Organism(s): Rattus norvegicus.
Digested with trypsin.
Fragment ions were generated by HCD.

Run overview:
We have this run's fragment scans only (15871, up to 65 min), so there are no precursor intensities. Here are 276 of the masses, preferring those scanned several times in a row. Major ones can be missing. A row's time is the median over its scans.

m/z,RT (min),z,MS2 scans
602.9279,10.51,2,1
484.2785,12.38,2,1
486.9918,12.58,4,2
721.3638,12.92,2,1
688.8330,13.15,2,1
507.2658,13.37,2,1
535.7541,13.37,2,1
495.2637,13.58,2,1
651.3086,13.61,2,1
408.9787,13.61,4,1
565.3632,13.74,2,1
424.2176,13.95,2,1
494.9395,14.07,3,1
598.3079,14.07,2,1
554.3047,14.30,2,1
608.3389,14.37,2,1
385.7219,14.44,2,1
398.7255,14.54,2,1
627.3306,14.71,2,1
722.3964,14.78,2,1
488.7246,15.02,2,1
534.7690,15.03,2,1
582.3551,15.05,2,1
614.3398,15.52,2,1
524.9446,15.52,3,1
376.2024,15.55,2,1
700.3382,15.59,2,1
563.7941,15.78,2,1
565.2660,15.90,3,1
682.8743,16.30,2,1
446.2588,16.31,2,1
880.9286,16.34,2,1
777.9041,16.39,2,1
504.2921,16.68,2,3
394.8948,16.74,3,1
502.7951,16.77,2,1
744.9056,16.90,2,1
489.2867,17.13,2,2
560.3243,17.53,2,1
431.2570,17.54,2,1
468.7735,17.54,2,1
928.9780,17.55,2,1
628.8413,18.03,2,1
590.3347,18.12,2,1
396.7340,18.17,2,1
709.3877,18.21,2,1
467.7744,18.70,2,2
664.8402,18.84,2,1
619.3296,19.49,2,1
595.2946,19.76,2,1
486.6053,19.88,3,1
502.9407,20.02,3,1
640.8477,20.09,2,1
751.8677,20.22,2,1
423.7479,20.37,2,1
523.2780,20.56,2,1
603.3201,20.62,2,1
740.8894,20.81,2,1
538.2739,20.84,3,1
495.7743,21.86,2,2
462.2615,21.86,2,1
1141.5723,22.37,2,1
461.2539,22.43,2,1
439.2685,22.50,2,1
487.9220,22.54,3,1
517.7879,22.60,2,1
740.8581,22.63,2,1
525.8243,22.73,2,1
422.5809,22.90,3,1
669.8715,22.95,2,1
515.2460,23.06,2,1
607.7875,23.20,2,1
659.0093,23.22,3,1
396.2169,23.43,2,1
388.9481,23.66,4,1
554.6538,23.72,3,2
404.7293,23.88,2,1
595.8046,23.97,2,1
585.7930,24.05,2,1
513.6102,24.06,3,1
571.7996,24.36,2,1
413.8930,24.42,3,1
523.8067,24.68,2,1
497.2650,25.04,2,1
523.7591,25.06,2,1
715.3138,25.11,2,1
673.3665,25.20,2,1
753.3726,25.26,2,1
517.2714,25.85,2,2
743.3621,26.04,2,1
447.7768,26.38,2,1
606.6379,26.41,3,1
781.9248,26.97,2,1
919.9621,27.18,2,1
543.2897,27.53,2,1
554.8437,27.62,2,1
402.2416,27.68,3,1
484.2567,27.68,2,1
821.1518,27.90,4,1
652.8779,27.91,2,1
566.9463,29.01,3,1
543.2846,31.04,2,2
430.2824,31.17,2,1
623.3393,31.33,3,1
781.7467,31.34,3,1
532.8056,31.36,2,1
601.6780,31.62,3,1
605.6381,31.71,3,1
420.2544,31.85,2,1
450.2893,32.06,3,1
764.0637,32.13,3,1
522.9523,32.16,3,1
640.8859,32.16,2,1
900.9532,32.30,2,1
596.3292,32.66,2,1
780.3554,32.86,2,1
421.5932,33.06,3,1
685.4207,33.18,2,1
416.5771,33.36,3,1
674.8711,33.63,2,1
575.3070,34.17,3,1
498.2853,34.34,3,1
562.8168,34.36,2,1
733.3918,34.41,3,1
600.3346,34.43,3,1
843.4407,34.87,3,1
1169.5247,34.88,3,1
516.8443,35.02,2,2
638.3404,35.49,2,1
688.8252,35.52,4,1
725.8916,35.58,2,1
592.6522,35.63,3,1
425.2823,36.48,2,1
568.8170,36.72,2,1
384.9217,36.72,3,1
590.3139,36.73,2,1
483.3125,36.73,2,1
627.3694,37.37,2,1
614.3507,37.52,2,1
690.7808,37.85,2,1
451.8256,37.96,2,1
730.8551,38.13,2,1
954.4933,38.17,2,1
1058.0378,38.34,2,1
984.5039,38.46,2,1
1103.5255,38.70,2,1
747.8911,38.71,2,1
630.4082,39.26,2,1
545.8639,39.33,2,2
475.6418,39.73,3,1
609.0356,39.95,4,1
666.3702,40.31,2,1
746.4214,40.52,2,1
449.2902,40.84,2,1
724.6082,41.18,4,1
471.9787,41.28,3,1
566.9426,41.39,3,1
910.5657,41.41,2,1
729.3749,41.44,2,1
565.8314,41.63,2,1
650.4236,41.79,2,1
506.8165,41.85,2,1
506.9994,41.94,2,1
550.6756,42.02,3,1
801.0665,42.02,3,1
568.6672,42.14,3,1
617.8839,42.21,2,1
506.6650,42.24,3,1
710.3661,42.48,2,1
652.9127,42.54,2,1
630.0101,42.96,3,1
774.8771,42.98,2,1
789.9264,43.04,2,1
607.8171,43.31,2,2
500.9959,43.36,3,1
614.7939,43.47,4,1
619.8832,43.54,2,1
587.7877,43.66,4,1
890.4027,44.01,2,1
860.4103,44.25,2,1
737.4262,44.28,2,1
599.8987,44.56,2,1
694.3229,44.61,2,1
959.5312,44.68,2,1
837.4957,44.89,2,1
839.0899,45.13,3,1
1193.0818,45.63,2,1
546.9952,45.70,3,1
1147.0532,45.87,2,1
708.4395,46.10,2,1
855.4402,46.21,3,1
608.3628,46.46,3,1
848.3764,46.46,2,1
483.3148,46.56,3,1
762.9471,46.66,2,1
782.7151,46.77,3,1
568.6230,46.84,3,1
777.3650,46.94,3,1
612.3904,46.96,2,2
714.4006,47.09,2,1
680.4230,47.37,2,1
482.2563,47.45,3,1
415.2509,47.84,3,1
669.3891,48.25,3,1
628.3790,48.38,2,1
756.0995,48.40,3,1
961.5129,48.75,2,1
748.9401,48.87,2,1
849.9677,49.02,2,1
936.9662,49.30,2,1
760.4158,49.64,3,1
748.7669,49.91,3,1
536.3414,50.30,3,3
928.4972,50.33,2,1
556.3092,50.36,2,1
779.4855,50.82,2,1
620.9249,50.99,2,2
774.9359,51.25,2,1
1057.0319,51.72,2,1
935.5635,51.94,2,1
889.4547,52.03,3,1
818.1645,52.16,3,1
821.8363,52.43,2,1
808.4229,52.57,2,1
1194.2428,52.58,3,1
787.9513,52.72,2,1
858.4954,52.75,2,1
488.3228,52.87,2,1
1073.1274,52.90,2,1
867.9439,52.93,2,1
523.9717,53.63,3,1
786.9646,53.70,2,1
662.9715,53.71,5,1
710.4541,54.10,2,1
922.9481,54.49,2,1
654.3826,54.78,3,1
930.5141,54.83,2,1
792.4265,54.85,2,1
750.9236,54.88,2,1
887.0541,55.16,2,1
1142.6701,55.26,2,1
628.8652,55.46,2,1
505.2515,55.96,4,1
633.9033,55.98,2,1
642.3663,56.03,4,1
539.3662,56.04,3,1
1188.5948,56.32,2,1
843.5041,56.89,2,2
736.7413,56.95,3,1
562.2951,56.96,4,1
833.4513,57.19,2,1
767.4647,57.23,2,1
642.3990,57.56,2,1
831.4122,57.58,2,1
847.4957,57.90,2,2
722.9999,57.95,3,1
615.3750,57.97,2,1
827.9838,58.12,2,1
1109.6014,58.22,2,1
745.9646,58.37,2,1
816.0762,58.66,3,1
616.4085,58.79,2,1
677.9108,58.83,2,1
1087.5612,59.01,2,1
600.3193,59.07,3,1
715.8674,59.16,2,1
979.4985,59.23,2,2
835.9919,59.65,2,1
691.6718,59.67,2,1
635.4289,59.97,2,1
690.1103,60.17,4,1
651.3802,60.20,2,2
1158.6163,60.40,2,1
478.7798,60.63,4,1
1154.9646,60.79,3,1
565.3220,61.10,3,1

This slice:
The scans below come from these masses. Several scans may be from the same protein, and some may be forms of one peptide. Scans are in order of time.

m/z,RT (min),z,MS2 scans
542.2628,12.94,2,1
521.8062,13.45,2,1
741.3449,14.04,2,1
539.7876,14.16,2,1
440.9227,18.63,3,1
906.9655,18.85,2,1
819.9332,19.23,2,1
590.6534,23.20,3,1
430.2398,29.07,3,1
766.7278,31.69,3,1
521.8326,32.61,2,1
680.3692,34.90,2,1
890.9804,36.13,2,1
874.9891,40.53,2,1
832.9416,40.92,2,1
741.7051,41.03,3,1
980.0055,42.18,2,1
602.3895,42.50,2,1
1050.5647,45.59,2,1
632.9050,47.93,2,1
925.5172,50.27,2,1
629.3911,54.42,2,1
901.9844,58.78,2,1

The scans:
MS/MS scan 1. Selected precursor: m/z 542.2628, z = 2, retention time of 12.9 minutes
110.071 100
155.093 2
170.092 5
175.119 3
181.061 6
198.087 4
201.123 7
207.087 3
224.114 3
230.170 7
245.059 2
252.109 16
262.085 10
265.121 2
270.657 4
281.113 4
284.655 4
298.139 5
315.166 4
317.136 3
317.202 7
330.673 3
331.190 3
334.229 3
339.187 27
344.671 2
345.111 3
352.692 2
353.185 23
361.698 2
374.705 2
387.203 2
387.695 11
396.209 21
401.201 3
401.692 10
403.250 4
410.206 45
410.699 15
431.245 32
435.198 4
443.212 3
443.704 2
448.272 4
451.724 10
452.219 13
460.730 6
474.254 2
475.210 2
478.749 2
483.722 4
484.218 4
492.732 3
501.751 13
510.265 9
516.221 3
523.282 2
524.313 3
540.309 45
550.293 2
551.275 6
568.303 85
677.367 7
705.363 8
Assignment: [TMT6plex]-SNHHNM[Oxidation]V (99%)
From: Phospholipid phosphatase 3 (Plpp3, P97544)
Marked peaks:
ion	m/z
immonium H	110.071
y2-CH4SO	201.123
int. NH-CO	224.114
tag ion	230.170
int. NH	252.109
int. NM[Oxidation]	262.085
y2	265.121
y3-CH4SO	315.166
b1	317.202
b4-NH3++	344.671
b4++	353.185
b5-H2O++	401.201
b5-NH3++	401.692
a2	403.250
b5++	410.206
b2	431.245
b6-NH3++	475.210
b6++	483.722
precursor-CH4SO++	510.265
y4	516.221
a3	540.309
b3-H2O	550.293
b3-NH3	551.275
b3	568.303
a4	677.367
b4	705.363

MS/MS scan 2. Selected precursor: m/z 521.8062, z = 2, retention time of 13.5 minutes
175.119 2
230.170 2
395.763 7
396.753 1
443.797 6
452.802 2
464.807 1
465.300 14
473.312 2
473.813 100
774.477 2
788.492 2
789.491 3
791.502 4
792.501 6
Assignment: none found

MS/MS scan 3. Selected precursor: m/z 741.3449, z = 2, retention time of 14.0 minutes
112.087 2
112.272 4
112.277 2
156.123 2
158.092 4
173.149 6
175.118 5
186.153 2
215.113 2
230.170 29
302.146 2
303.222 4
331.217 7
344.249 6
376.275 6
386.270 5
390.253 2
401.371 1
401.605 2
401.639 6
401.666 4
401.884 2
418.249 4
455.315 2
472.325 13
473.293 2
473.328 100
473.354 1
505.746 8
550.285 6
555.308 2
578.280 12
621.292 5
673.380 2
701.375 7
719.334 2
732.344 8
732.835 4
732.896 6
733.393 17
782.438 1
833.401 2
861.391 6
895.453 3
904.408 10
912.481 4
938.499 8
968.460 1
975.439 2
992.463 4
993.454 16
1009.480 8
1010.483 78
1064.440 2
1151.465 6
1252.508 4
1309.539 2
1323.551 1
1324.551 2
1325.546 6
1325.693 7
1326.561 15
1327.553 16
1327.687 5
Assignment: [TMT6plex]-TSC[Carbamidomethyl]PGENTSSGR (99%)
From: tRNA endonuclease ANKZF1 (Ankzf1, Q66H85)
Marked peaks:
ion	m/z
immonium R-NH3	112.087
y1-NH3	158.092
y1	175.118
y2-NH3	215.113
tag ion	230.170
y3-NH3	302.146
a1	303.222
b1	331.217
a2	390.253
b2	418.249
a3	550.285
b3	578.280
y6	621.292
b5	732.344
precursor-NH3++	732.835
a6	833.401
b6	861.391
y9	904.408
b7	975.439
y10	1064.440
y11	1151.465
Likely co-fragmented peptide: [TMT6plex]-RGEEGHDPK[TMT6plex] (2+), giving y1 376.275, y2 473.328, b4 701.375, y5 782.438, b6 895.453, b7 1010.483

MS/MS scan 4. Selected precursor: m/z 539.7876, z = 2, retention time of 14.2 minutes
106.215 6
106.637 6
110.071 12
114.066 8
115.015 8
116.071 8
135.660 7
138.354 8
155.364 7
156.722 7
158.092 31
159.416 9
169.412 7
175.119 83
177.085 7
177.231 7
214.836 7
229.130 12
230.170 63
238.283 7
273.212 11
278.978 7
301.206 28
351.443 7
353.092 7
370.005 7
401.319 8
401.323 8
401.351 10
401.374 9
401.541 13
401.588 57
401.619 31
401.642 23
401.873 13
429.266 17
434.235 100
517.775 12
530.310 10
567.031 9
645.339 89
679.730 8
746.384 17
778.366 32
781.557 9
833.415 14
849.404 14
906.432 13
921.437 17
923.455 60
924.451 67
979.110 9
Assignment: [TMT6plex]-AGATDTSAR (99%)
From: Obscurin-like protein 1 (Obsl1, D3ZZ80)
Marked peaks:
ion	m/z
y1-NH3	158.092
y1	175.119
y2-NH3	229.130
tag ion	230.170
a1	273.212
b1	301.206
b3	429.266
y4	434.235
b4	530.310
b5	645.339
b6	746.384
y8	778.366
b7	833.415

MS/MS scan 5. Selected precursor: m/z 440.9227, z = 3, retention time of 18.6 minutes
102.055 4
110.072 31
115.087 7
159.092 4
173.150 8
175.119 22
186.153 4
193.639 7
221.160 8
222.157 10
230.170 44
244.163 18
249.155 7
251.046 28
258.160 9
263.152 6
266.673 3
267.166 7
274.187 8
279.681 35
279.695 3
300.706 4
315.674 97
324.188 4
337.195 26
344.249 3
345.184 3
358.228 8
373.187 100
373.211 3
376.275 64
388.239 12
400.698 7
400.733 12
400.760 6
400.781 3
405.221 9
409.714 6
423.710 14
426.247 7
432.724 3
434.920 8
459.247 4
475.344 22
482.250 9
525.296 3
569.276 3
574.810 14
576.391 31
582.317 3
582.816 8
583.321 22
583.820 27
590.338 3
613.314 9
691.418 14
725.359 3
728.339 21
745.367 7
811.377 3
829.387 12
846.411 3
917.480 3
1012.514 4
Assignment: [TMT6plex]-REDDTVK[TMT6plex] (99%)
From: Pseudouridylate synthase TRUB1 (Trub1, Q5M934)
Marked peaks:
ion	m/z
immonium E	102.055
b1++	193.639
tag ion	230.170
b2-H2O++	249.155
b2++	258.160
y3-H2O++	279.695
b3++	315.674
b4++	373.187
y1	376.275
b5++	423.710
precursor-H2O+++	434.920
y6-H2O++	459.247
y2	475.344
y3	576.391
b3-NH3	613.314
y4	691.418
b4-NH3	728.339
b4	745.367
b5-NH3	829.387
b5	846.411
y6-H2O	917.480

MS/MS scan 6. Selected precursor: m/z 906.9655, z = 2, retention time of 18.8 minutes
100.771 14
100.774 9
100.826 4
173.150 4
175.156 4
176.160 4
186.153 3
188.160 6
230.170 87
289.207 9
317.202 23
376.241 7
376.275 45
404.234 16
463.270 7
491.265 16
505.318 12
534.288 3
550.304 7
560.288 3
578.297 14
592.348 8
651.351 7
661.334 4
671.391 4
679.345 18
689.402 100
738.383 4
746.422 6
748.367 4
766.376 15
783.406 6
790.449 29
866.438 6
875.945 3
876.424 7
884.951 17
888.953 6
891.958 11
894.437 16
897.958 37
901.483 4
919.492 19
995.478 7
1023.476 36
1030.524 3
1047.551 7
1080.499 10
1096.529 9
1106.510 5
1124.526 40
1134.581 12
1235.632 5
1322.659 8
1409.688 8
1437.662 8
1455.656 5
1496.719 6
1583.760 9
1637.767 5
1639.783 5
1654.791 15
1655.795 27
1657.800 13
Assignment: [TMT6plex]-SSSSTSQETPSEK[TMT6plex] (99%)
From: Protein FAM210A (Fam210a, Q5XIJ4)
Marked peaks:
ion	m/z
tag ion	230.170
a1	289.207
b1	317.202
a2	376.241
y1	376.275
b2	404.234
a3	463.270
b3	491.265
y2	505.318
a4	550.304
b4-H2O	560.288
b4	578.297
y3	592.348
a5	651.351
b5-H2O	661.334
y4-H2O	671.391
b5	679.345
y4	689.402
a6	738.383
b6-H2O	748.367
b6	766.376
y5	790.449
a7	866.438
b7-H2O	876.424
b7	894.437
precursor-H2O++	897.958
y6-H2O	901.483
y6	919.492
a8	995.478
b8	1023.476
y7-NH3	1030.524
y7	1047.551
a9	1096.529
b9-H2O	1106.510
b9	1124.526
y8	1134.581
y9	1235.632
y10	1322.659
y11	1409.688
b12	1437.662
y12	1496.719

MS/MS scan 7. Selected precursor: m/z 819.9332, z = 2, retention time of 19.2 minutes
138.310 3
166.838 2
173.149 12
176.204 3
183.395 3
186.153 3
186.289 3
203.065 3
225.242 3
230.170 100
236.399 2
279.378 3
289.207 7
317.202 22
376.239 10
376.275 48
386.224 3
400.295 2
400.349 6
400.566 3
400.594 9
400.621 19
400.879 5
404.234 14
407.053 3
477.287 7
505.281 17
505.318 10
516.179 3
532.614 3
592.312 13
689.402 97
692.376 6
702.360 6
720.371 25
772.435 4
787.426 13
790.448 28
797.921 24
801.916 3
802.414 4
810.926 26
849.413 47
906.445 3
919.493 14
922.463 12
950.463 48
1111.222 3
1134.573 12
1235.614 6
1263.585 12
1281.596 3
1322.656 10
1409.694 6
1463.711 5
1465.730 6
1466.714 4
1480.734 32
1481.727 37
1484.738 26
Relative to scan 6, this peptide measures about 174.06 Da lighter. Recurring here: scan 6's b2, y1, y2, y4, y5, y6, y8 and y10. Moved by the same mass: scan 6's b5 to 505.281 (b3 here), b6 to 592.312 (b4 here), b7 to 720.371 (b5 here), b8 to 849.413 (b6 here), b9 to 950.463 (b7 here).
Assignment: [TMT6plex]-SSTSQETPSEK[TMT6plex] (99%)
From: Protein FAM210A (Fam210a, Q5XIJ4)
Marked peaks:
ion	m/z
tag ion	230.170
a1	289.207
b1	317.202
a2	376.239
y1	376.275
b2-H2O	386.224
b2	404.234
a3	477.287
b3	505.281
y2	505.318
b4	592.312
y4	689.402
a5	692.376
b5-H2O	702.360
b5	720.371
y5-H2O	772.435
y5	790.448
precursor-H2O++	810.926
b6	849.413
y6	919.493
a7	922.463
b7	950.463
y8	1134.573
b10	1263.585
y10	1322.656

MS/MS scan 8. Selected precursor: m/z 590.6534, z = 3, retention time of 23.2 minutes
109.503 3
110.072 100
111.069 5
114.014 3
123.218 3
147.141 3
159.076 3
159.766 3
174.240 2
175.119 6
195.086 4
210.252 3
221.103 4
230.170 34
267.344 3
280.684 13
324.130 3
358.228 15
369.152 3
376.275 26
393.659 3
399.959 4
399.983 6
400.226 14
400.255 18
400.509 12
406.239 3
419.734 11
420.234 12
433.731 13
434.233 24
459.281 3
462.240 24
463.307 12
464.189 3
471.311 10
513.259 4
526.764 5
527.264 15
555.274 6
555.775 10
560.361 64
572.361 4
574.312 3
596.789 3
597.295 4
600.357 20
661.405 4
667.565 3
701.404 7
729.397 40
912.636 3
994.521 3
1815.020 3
Assignment: [TMT6plex]-QLEEHGEGTPSK[TMT6plex] (99%)
From: 28S rRNA (cytosine-C(5))-methyltransferase (Nsun5, A6J0D2)
Marked peaks:
ion	m/z
immonium H	110.072
int. GT	159.076
int. HG	195.086
tag ion	230.170
y3++	280.684
int. EHG	324.130
b1	358.228
y1	376.275
b5++	433.731
b6++	462.240
y2	463.307
b2	471.311
b7++	526.764
b8++	555.274
y3	560.361
a3	572.361
b9-H2O++	596.789
b9-H2O++ iso1	597.295
b3	600.357
y4	661.405
y5-NH3	701.404
b4	729.397

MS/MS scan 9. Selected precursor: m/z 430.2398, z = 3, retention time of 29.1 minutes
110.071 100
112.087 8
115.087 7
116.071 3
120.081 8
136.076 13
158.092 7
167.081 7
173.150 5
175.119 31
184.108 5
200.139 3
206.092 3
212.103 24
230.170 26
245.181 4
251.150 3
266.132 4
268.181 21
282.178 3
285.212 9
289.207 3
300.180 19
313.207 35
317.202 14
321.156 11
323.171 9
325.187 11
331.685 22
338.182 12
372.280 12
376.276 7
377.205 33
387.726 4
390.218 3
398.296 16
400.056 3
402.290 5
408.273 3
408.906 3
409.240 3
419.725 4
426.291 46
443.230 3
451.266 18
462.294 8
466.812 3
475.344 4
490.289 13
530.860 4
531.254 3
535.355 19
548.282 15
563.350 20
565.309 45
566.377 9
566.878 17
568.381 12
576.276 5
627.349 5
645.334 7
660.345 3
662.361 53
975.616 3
Assignment: [TMT6plex]-M[Oxidation]IHPNLYR (99%)
From: SEC24 homolog B, COPII coat complex component (Sec24b, A0ABK0LR69)
Marked peaks:
ion	m/z
immonium H	110.071
immonium R-NH3	112.087
immonium Y	136.076
y1-NH3	158.092
y1	175.119
int. PN-CO	184.108
int. PN	212.103
tag ion	230.170
int. IH	251.150
y2-NH3	321.156
y5-NH3++	323.171
int. PNL	325.187
y5++	331.685
y2	338.182
b1	377.205
precursor-CH4SO+++	408.906
precursor-CH4SO+++ iso1	409.240
b5++	419.725
b2-CH4SO	426.291
y3	451.266
a2	462.294
b2	490.289
y4-NH3	548.282
b3-CH4SO	563.350
y4	565.309
b3	627.349
y5-NH3	645.334
y5	662.361

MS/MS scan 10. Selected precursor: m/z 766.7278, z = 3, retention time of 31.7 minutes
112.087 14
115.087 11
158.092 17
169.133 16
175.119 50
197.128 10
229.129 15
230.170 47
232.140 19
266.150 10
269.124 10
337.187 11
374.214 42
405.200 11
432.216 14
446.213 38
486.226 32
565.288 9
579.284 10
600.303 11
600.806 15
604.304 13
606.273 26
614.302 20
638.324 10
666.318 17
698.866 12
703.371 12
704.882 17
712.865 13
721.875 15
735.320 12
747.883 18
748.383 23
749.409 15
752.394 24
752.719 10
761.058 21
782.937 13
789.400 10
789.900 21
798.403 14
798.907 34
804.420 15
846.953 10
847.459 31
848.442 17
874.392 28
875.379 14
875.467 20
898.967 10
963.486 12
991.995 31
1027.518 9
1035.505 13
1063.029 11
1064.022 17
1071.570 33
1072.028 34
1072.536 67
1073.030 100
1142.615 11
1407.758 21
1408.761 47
Assignment: [TMT6plex]-SC[Carbamidomethyl]EERPPAAPVATVTEGAAR (99%)
From: tRNA (guanine(26)-N(2))-dimethyltransferase (Trmt1, A0A140UHW6)
Marked peaks:
ion	m/z
immonium R-NH3	112.087
y1-NH3	158.092
y1	175.119
y2-NH3	229.129
tag ion	230.170
int. PPA	266.150
int. PPAA	337.187
y4	374.214
b5++	446.213
y5-NH3	486.226
y6	604.304
b3	606.273
b9++	614.302
y7	703.371
b4	735.320
b12++	747.883
b12++ iso1	748.383
precursor-NH3+++	761.058
b13-H2O++	789.400
b13++	798.403
y8	804.420
y17++	846.953
b5-NH3	874.392
y11	1071.570
y12	1142.615
y15	1407.758

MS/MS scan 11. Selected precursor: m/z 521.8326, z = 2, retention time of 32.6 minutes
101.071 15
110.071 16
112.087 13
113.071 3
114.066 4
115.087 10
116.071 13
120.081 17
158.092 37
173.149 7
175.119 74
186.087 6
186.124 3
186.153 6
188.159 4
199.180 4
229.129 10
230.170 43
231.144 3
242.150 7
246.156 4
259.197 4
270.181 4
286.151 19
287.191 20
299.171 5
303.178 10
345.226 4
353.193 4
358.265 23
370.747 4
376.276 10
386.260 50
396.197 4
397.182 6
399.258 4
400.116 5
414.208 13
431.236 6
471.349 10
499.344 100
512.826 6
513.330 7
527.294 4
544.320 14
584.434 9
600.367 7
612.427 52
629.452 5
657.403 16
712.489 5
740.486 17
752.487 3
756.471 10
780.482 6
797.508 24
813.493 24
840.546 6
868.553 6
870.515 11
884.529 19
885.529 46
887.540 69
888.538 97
Assignment: [TMT6plex]-GVIIQGAR (99%)
From: Neuropilin-2 (Nrp2, O35276)
Marked peaks:
ion	m/z
immonium Q	101.071
immonium R-NH3	112.087
y1-NH3	158.092
y1	175.119
int. QG	186.087
y2-NH3	229.129
tag ion	230.170
int. IQ	242.150
y2	246.156
a1	259.197
y3-NH3	286.151
b1	287.191
int. IQG	299.171
y3	303.178
a2	358.265
b2	386.260
y4-NH3	414.208
y4	431.236
a3	471.349
b3	499.344
precursor-H2O++	512.826
precursor-H2O++ iso1	513.330
y5-NH3	527.294
y5	544.320
a4	584.434
b4	612.427
y6	657.403
a5	712.489
b5	740.486
y7	756.471
b6-NH3	780.482
b6	797.508
a7	840.546
b7	868.553

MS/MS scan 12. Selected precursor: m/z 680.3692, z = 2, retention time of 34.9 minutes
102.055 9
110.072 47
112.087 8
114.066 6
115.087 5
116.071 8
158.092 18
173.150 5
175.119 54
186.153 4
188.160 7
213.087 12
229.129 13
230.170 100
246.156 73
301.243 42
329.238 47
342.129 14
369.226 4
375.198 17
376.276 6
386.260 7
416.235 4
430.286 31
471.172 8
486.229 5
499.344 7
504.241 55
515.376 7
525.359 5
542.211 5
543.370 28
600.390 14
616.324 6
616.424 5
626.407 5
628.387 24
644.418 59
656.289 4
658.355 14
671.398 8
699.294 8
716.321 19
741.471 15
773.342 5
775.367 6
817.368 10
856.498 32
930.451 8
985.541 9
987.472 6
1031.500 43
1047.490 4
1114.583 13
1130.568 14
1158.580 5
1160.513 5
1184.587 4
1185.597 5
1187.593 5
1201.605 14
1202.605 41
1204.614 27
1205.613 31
Assignment: [TMT6plex]-VTLTPDEEAR (99%)
From: L-lactate dehydrogenase A chain (Ldha, P04642)
Marked peaks:
ion	m/z
immonium E	102.055
immonium R-NH3	112.087
y1-NH3	158.092
y1	175.119
int. PD	213.087
y2-NH3	229.129
tag ion	230.170
y2	246.156
a1	301.243
b1	329.238
int. PDE	342.129
y3	375.198
b2	430.286
int. PDEE	471.172
y4-H2O	486.229
y4	504.241
a3	515.376
b3-H2O	525.359
int. PDEEA	542.211
b3	543.370
a4	616.424
b4-H2O	626.407
b4	644.418
y6-NH3	699.294
y6	716.321
b5	741.471
y7	817.368
b6	856.498
y8	930.451
b7	985.541
y9	1031.500
b8	1114.583

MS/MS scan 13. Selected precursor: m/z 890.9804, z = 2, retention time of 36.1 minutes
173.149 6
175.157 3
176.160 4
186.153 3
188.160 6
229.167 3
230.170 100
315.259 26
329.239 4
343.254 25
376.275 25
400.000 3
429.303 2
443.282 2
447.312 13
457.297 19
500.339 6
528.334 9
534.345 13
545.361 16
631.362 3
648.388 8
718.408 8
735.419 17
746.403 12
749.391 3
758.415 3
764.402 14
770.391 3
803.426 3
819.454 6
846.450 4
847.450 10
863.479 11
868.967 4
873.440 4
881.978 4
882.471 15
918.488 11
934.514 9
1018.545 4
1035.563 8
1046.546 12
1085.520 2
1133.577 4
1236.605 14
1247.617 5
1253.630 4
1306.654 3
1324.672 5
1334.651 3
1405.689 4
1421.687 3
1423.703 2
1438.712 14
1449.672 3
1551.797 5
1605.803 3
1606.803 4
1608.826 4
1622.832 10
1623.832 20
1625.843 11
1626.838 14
Assignment: [TMT6plex]-INAW[Dioxidation]TAQSNSAK[TMT6plex] (90%)
From: Lactadherin (Mfge8, P70490)
Marked peaks:
ion	m/z
tag ion	230.170
a1	315.259
b1	343.254
y1	376.275
a2	429.303
y2	447.312
b2	457.297
a3	500.339
b3	528.334
y3	534.345
y4-NH3	631.362
y4	648.388
a4	718.408
y5	735.419
b4	746.403
a5	819.454
y6-NH3	846.450
b5	847.450
y6	863.479
precursor-H2O++	881.978
precursor-NH3++	882.471
b6	918.488
y7	934.514
y8-NH3	1018.545
y8	1035.563
b7	1046.546
b8	1133.577
y9-NH3	1236.605
b9	1247.617
y9	1253.630
y10-H2O	1306.654
y10	1324.672
b10	1334.651
b11	1405.689
y11-NH3	1421.687
y11	1438.712

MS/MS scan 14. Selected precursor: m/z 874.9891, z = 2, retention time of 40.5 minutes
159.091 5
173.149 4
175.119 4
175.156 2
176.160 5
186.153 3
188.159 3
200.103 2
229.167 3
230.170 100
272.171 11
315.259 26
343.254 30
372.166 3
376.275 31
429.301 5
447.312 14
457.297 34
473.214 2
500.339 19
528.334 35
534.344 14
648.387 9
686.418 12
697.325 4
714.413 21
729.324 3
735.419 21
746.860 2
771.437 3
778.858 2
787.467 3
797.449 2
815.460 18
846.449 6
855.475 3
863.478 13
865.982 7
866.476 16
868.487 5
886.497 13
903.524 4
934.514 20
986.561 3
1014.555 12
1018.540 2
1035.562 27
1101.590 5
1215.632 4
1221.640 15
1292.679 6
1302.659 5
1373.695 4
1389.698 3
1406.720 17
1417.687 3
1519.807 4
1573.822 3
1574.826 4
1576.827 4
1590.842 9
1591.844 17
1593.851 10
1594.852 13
Compared with scan 13, the neutral mass is about 31.98 Da lighter. The peaks in common include scan 13's y1, y2, y3, y4, y5, y6, y7 and y8. Shifted by that mass: that scan's b4 to 714.413, b5 to 815.460, b6 to 886.497, b7 to 1014.555, b8 to 1101.590.
Assignment: [TMT6plex]-INAWTAQSNSAK[TMT6plex] (99%)
From: Lactadherin (Mfge8, P70490)
Marked peaks:
ion	m/z
immonium W	159.091
int. AQ	200.103
tag ion	230.170
a1	315.259
b1	343.254
int. NAW	372.166
y1	376.275
a2	429.301
y2	447.312
b2	457.297
int. NAWT	473.214
a3	500.339
b3	528.334
y3	534.344
y4	648.387
a4	686.418
b4	714.413
y5	735.419
a5	787.467
b5-H2O	797.449
b5	815.460
y6-NH3	846.449
y6	863.478
precursor-H2O++	865.982
precursor-NH3++	866.476
b6-H2O	868.487
b6	886.497
y7	934.514
a7	986.561
b7	1014.555
y8-NH3	1018.540
y8	1035.562
b8	1101.590
b9	1215.632
y9	1221.640
y10	1292.679
b10	1302.659
b11	1373.695
y11-NH3	1389.698
y11	1406.720

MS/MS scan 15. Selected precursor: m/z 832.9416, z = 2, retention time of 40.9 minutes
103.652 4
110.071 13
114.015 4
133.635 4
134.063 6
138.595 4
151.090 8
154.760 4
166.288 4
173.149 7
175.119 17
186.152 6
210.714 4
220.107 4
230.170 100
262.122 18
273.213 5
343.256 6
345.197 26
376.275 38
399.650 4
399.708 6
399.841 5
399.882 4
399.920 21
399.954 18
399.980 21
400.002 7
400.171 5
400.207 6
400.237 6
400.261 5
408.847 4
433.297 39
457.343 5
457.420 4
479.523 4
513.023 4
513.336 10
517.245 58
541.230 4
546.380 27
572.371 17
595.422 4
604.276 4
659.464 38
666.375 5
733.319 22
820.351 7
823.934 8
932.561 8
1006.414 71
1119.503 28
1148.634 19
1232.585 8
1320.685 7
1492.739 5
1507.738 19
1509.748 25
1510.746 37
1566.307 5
Assignment: [TMT6plex]-DGDSESADLLGK[TMT6plex] (99%)
From: Neuropilin-2 (Nrp2, O35276)
Marked peaks:
ion	m/z
tag ion	230.170
b1	345.197
y1	376.275
y2	433.297
b3	517.245
y3	546.380
b4	604.276
y4	659.464
b5	733.319
b6	820.351
precursor-H2O++	823.934
y7	932.561
b8	1006.414
b9	1119.503
y9	1148.634
b10	1232.585
y11	1320.685

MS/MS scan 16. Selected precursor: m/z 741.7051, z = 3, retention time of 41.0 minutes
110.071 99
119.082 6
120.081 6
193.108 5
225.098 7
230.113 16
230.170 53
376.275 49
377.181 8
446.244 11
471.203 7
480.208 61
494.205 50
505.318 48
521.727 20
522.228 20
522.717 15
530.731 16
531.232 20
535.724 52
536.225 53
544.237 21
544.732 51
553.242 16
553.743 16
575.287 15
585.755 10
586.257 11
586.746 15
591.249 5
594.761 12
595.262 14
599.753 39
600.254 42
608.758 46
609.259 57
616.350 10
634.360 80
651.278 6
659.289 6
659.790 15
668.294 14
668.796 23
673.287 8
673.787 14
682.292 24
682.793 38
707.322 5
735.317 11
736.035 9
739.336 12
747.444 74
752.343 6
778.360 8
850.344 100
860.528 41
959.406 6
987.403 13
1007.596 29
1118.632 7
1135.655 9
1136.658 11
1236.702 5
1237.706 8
Assignment: [TMT6plex]-SEEC[Carbamidomethyl]DHTQFLIEEK[TMT6plex] (99%)
From: Guanylate cyclase soluble subunit beta-1 (Gucy1b1, P20595)
Marked peaks:
ion	m/z
immonium H	110.071
immonium F	120.081
int. TQ	230.113
tag ion	230.170
y1	376.275
int. TQF	377.181
b2	446.244
b6++	494.205
y2	505.318
b7-H2O++	535.724
b7-H2O++ iso1	536.225
b7++	544.732
b3	575.287
b8-H2O++	599.753
b8-H2O++ iso1	600.254
b8++	608.758
b8++ iso1	609.259
y3-H2O	616.350
y3	634.360
b9-H2O++	673.287
b9++	682.292
b9++ iso1	682.793
a4	707.322
b4	735.317
precursor-NH3+++	736.035
y4	747.444
b5	850.344
y5	860.528
a6	959.406
b6	987.403
y6	1007.596
y7-NH3	1118.632
y7	1135.655
y7 iso1	1136.658
y8	1236.702
y8 iso1	1237.706

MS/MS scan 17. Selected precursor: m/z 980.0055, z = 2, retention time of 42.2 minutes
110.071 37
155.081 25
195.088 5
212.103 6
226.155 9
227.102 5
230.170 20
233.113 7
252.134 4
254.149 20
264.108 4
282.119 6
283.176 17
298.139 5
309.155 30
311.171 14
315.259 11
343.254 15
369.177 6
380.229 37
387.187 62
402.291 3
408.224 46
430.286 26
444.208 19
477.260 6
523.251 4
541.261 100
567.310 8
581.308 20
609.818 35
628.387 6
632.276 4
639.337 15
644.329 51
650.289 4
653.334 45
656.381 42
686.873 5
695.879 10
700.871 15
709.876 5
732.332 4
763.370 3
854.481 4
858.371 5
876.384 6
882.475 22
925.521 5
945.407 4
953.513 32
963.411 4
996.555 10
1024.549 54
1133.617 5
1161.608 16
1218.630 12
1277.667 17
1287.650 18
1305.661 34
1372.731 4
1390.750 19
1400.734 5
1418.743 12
Assignment: [TMT6plex]-LSPEPEAAHGSIPGPGVD (99%)
From: tRNA (guanine(26)-N(2))-dimethyltransferase (Trmt1, A0A140UHW6)
Marked peaks:
ion	m/z
immonium H	110.071
int. PG	155.081
int. HG	195.088
int. GPG	212.103
int. PE	227.102
tag ion	230.170
y2	233.113
int. PGP	252.134
int. PGV	254.149
int. HGS-H2O	264.108
int. HGS	282.119
int. PEA	298.139
int. PGPG	309.155
int. GPGV	311.171
a1	315.259
b1	343.254
y4-H2O	369.177
y4	387.187
a2	402.291
int. PGPGV	408.224
b2	430.286
y5	444.208
y6-H2O	523.251
y6	541.261
b9++	581.308
b10++	609.818
a4	628.387
b11-H2O++	644.329
b11++	653.334
b4	656.381
b12-H2O++	700.871
b12++	709.876
a6	854.481
b6	882.475
a7	925.521
b7	953.513
a8	996.555
b8	1024.549
a9	1133.617
b9	1161.608
b10	1218.630
a11	1277.667
b11-H2O	1287.650
b11	1305.661
a12	1390.750
b12-H2O	1400.734
b12	1418.743

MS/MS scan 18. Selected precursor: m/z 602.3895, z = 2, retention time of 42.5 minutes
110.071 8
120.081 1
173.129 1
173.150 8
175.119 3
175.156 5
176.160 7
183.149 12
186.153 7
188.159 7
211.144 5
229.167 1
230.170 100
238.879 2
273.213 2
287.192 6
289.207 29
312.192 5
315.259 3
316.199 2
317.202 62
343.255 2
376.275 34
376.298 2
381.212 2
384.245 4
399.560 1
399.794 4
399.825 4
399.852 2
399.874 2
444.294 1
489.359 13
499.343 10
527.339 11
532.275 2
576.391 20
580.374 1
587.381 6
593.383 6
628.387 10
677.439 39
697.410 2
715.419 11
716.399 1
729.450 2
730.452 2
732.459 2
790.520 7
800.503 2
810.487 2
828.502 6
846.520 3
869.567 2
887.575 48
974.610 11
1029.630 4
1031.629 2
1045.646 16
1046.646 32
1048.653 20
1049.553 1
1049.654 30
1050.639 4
Assignment: [TMT6plex]-SPITSLK[TMT6plex] (90%)
From: BRCA1-A complex subunit RAP80 (Uimc1, Q5PQK4)
Marked peaks:
ion	m/z
int. PI-CO	183.149
int. PI	211.144
tag ion	230.170
a1	289.207
int. PIT	312.192
b1	317.202
y1	376.275
y6++	444.294
y2	489.359
a3	499.343
b3	527.339
y3	576.391
precursor-H2O++	593.383
b4	628.387
y4	677.439
b5-H2O	697.410
b5	715.419
y5	790.520
a6	800.503
b6-H2O	810.487
b6	828.502
y6-H2O	869.567
y6	887.575

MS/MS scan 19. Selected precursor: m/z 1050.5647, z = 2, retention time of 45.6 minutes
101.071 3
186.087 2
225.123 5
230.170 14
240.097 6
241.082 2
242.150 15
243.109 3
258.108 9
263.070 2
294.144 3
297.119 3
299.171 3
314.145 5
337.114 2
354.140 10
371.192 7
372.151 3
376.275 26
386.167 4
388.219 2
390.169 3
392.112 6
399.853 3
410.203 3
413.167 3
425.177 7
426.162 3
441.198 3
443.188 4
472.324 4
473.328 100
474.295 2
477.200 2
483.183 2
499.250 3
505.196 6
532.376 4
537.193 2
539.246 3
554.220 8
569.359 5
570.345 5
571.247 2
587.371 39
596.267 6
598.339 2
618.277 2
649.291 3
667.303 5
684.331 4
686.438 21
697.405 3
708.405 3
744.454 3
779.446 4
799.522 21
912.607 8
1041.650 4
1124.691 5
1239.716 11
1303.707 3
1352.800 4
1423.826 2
Assignment: LQEQNAIDM[Oxidation]EIIVNPK[TMT6plex] (99%)
From: UTP--glucose-1-phosphate uridylyltransferase (Ugp2, A0A9K3Y8H8)
Marked peaks:
ion	m/z
immonium Q	101.071
int. NA	186.087
b2-NH3	225.123
tag ion	230.170
int. QE-H2O	240.097
b2	242.150
int. QN	243.109
int. QE	258.108
int. DM[Oxidation]	263.070
int. NAI	299.171
int. QNA	314.145
int. EQN-H2O	354.140
b3	371.192
int. EQN	372.151
y1	376.275
int. QEQ	386.167
int. M[Oxidation]EI	390.169
int. DM[Oxidation]E	392.112
int. EQNA	443.188
y2	473.328
b4	499.250
int. IDM[Oxidation]E	505.196
y3-H2O	569.359
y3-NH3	570.345
y3	587.371
b5-NH3	596.267
b6-NH3	667.303
b6	684.331
y4	686.438
y5	799.522
y6	912.607
y7	1041.650
y8-CH4SO	1124.691
y9-CH4SO	1239.716
y9	1303.707
y10-CH4SO	1352.800
y11-CH4SO	1423.826

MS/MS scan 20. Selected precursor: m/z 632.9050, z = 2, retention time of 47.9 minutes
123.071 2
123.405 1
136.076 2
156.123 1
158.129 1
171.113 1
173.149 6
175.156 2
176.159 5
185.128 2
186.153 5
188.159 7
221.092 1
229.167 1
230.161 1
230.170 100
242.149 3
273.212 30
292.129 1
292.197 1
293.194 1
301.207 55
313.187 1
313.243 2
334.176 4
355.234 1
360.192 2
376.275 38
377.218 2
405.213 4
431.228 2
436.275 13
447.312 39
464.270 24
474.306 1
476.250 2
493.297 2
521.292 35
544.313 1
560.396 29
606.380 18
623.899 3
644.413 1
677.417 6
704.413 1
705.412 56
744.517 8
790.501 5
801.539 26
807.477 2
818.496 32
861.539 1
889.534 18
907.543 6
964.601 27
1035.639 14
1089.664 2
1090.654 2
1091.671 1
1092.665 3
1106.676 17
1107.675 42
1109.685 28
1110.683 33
Assignment: [TMT6plex]-AYGLALAK[TMT6plex] (99%)
From: Transketolase (Tkt, P50137)
Marked peaks:
ion	m/z
immonium Y	136.076
int. GL	171.113
int. LA	185.128
int. YG	221.092
tag ion	230.170
int. GLA	242.149
a1	273.212
b1	301.207
int. YGL	334.176
int. GLAL	355.234
y1	376.275
int. YGLA	405.213
a2	436.275
y2	447.312
b2	464.270
a3	493.297
b3	521.292
y3	560.396
precursor-H2O++	623.899
a5	677.417
b5	705.412
y5	744.517
a6	790.501
y6	801.539
b6	818.496
a7	861.539
b7	889.534
y7	964.601

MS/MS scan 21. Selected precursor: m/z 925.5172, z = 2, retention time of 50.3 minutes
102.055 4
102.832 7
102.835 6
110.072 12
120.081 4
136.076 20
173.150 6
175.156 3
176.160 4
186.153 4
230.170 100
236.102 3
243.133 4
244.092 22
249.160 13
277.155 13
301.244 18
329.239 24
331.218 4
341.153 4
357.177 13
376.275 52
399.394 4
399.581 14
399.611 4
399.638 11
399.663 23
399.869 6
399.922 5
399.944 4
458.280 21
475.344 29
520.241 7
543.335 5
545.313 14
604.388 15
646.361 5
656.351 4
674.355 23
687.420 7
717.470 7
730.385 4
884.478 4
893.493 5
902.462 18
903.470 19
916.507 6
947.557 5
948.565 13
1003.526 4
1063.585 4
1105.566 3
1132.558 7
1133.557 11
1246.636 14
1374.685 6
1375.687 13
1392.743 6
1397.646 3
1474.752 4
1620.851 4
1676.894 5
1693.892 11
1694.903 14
Assignment: [TMT6plex]-VESEIDTELEVK[TMT6plex] with an M+1 precursor (99%)
From: Plexin C1 (Plxnc1, A0A8I5ZKT8)
Marked peaks:
ion	m/z
immonium E	102.055
tag ion	230.170
a1	301.244
b1	329.239
y1	376.275
b2	458.280
y2	475.344
b3	545.313
y3	604.388
a4	646.361
b4-H2O	656.351
b4	674.355
y4	717.470
b6	902.462
b6 iso1	903.470
precursor-NH3++	916.507
y6	947.557
y6 iso1	948.565
b8	1132.558
b8 iso1	1133.557
b10	1374.685
b10 iso1	1375.687

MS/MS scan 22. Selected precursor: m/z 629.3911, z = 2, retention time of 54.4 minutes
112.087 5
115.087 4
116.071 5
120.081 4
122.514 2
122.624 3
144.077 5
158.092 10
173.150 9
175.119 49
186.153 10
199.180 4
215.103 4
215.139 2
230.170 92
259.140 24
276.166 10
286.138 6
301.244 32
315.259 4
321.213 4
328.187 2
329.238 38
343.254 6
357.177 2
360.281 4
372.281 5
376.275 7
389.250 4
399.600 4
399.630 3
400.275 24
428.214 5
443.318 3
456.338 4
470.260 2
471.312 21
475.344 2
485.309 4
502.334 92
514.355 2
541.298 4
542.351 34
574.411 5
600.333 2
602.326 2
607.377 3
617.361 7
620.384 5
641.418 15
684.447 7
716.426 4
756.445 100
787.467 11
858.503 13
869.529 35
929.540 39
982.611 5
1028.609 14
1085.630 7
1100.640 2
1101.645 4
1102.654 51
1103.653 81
Assignment: [TMT6plex]-VAAAVDLITR (99%)
From: Fatty acid synthase (Fasn, P12785)
Marked peaks:
ion	m/z
immonium R-NH3	112.087
y1-NH3	158.092
y1	175.119
int. VD	215.103
int. IT	215.139
tag ion	230.170
y2-NH3	259.140
y2	276.166
int. AVD	286.138
a1	301.244
int. VDL	328.187
b1	329.238
int. AAVD	357.177
a2	372.281
y3	389.250
b2	400.275
a3	443.318
b3	471.312
y4-NH3	485.309
y4	502.334
a4	514.355
b4	542.351
y5-NH3	600.333
y5	617.361
precursor-H2O++	620.384
b5	641.418
y6	716.426
b6	756.445
y7	787.467
y8	858.503
b7	869.529
y9	929.540
b8	982.611

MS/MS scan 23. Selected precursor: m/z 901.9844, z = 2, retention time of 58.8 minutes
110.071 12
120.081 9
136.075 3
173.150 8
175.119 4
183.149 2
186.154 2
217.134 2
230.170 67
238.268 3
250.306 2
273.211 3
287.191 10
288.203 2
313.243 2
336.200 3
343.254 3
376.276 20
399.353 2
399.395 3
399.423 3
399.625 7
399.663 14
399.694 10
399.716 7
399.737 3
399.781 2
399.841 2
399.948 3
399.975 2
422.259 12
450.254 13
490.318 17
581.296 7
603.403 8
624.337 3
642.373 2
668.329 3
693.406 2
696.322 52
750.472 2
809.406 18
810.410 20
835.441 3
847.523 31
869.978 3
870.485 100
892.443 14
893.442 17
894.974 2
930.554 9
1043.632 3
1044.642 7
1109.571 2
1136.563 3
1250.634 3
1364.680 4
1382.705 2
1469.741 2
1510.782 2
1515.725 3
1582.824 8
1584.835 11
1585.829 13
Assignment: [TMT6plex]-GYMDLM[Oxidation]PFINK[TMT6plex] (99%)
From: Thioredoxin-like protein 1 (Txnl1, Q920J4)
Marked peaks:
ion	m/z
immonium F	120.081
immonium Y	136.075
tag ion	230.170
b1	287.191
y1	376.276
a2	422.259
b2	450.254
y2	490.318
b3	581.296
y3	603.403
a4	668.329
b4	696.322
y4	750.472
b5	809.406
y5	847.523
precursor-CH4SO++	869.978
b6-CH4SO	892.443
y6-CH4SO	930.554
b8-CH4SO	1136.563

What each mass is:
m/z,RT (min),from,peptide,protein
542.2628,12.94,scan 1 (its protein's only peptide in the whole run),[TMT6plex]-SNHHNM[Oxidation]V,Plpp3 (rests on one peptide)
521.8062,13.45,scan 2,not assigned,-
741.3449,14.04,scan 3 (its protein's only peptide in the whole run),[TMT6plex]-TSC[Carbamidomethyl]PGENTSSGR,Ankzf1 (rests on one peptide)
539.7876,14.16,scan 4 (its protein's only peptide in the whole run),[TMT6plex]-AGATDTSAR,Obsl1 (rests on one peptide)
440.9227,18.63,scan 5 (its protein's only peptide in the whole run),[TMT6plex]-REDDTVK[TMT6plex],Trub1 (rests on one peptide)
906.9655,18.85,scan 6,[TMT6plex]-SSSSTSQETPSEK[TMT6plex],Fam210a
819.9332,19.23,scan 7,[TMT6plex]-SSTSQETPSEK[TMT6plex],Fam210a
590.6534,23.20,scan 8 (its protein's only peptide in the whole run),[TMT6plex]-QLEEHGEGTPSK[TMT6plex],Nsun5 (rests on one peptide)
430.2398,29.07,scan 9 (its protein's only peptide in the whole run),[TMT6plex]-M[Oxidation]IHPNLYR,Sec24b (rests on one peptide)
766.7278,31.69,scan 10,[TMT6plex]-SC[Carbamidomethyl]EERPPAAPVATVTEGAAR,Trmt1
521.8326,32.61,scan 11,[TMT6plex]-GVIIQGAR,Nrp2
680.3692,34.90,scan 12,[TMT6plex]-VTLTPDEEAR,Ldha
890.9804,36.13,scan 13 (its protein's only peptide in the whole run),[TMT6plex]-INAW[Dioxidation]TAQSNSAK[TMT6plex],Mfge8 (rests on one peptide)
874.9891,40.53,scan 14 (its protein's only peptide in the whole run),[TMT6plex]-INAWTAQSNSAK[TMT6plex],Mfge8 (rests on one peptide)
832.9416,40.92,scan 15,[TMT6plex]-DGDSESADLLGK[TMT6plex],Nrp2
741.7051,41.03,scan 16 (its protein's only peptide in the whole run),[TMT6plex]-SEEC[Carbamidomethyl]DHTQFLIEEK[TMT6plex],Gucy1b1 (rests on one peptide)
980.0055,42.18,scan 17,[TMT6plex]-LSPEPEAAHGSIPGPGVD,Trmt1
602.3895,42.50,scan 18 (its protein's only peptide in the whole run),[TMT6plex]-SPITSLK[TMT6plex],Uimc1 (rests on one peptide)
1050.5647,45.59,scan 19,LQEQNAIDM[Oxidation]EIIVNPK[TMT6plex],Ugp2
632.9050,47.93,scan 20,[TMT6plex]-AYGLALAK[TMT6plex],Tkt
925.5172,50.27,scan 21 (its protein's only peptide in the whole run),[TMT6plex]-VESEIDTELEVK[TMT6plex] with an M+1 precursor,Plxnc1 (rests on one peptide)
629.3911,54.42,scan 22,[TMT6plex]-VAAAVDLITR,Fasn
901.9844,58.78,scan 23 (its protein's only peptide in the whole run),[TMT6plex]-GYMDLM[Oxidation]PFINK[TMT6plex],Txnl1 (rests on one peptide)

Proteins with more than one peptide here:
- Scans 6 and 7: 2 peptides of Protein FAM210A (Fam210a, Q5XIJ4). These scans cover residues 97-109 of its 273 residues.
- Scans 10 and 17: 2 peptides of tRNA (guanine(26)-N(2))-dimethyltransferase (Trmt1, A0A140UHW6). These scans cover residues 45-64 and 646-663 of its 663 residues.
- Scans 11 and 15: 2 peptides of Neuropilin-2 (Nrp2, O35276). These scans cover residues 92-103 and 500-507 of its 925 residues.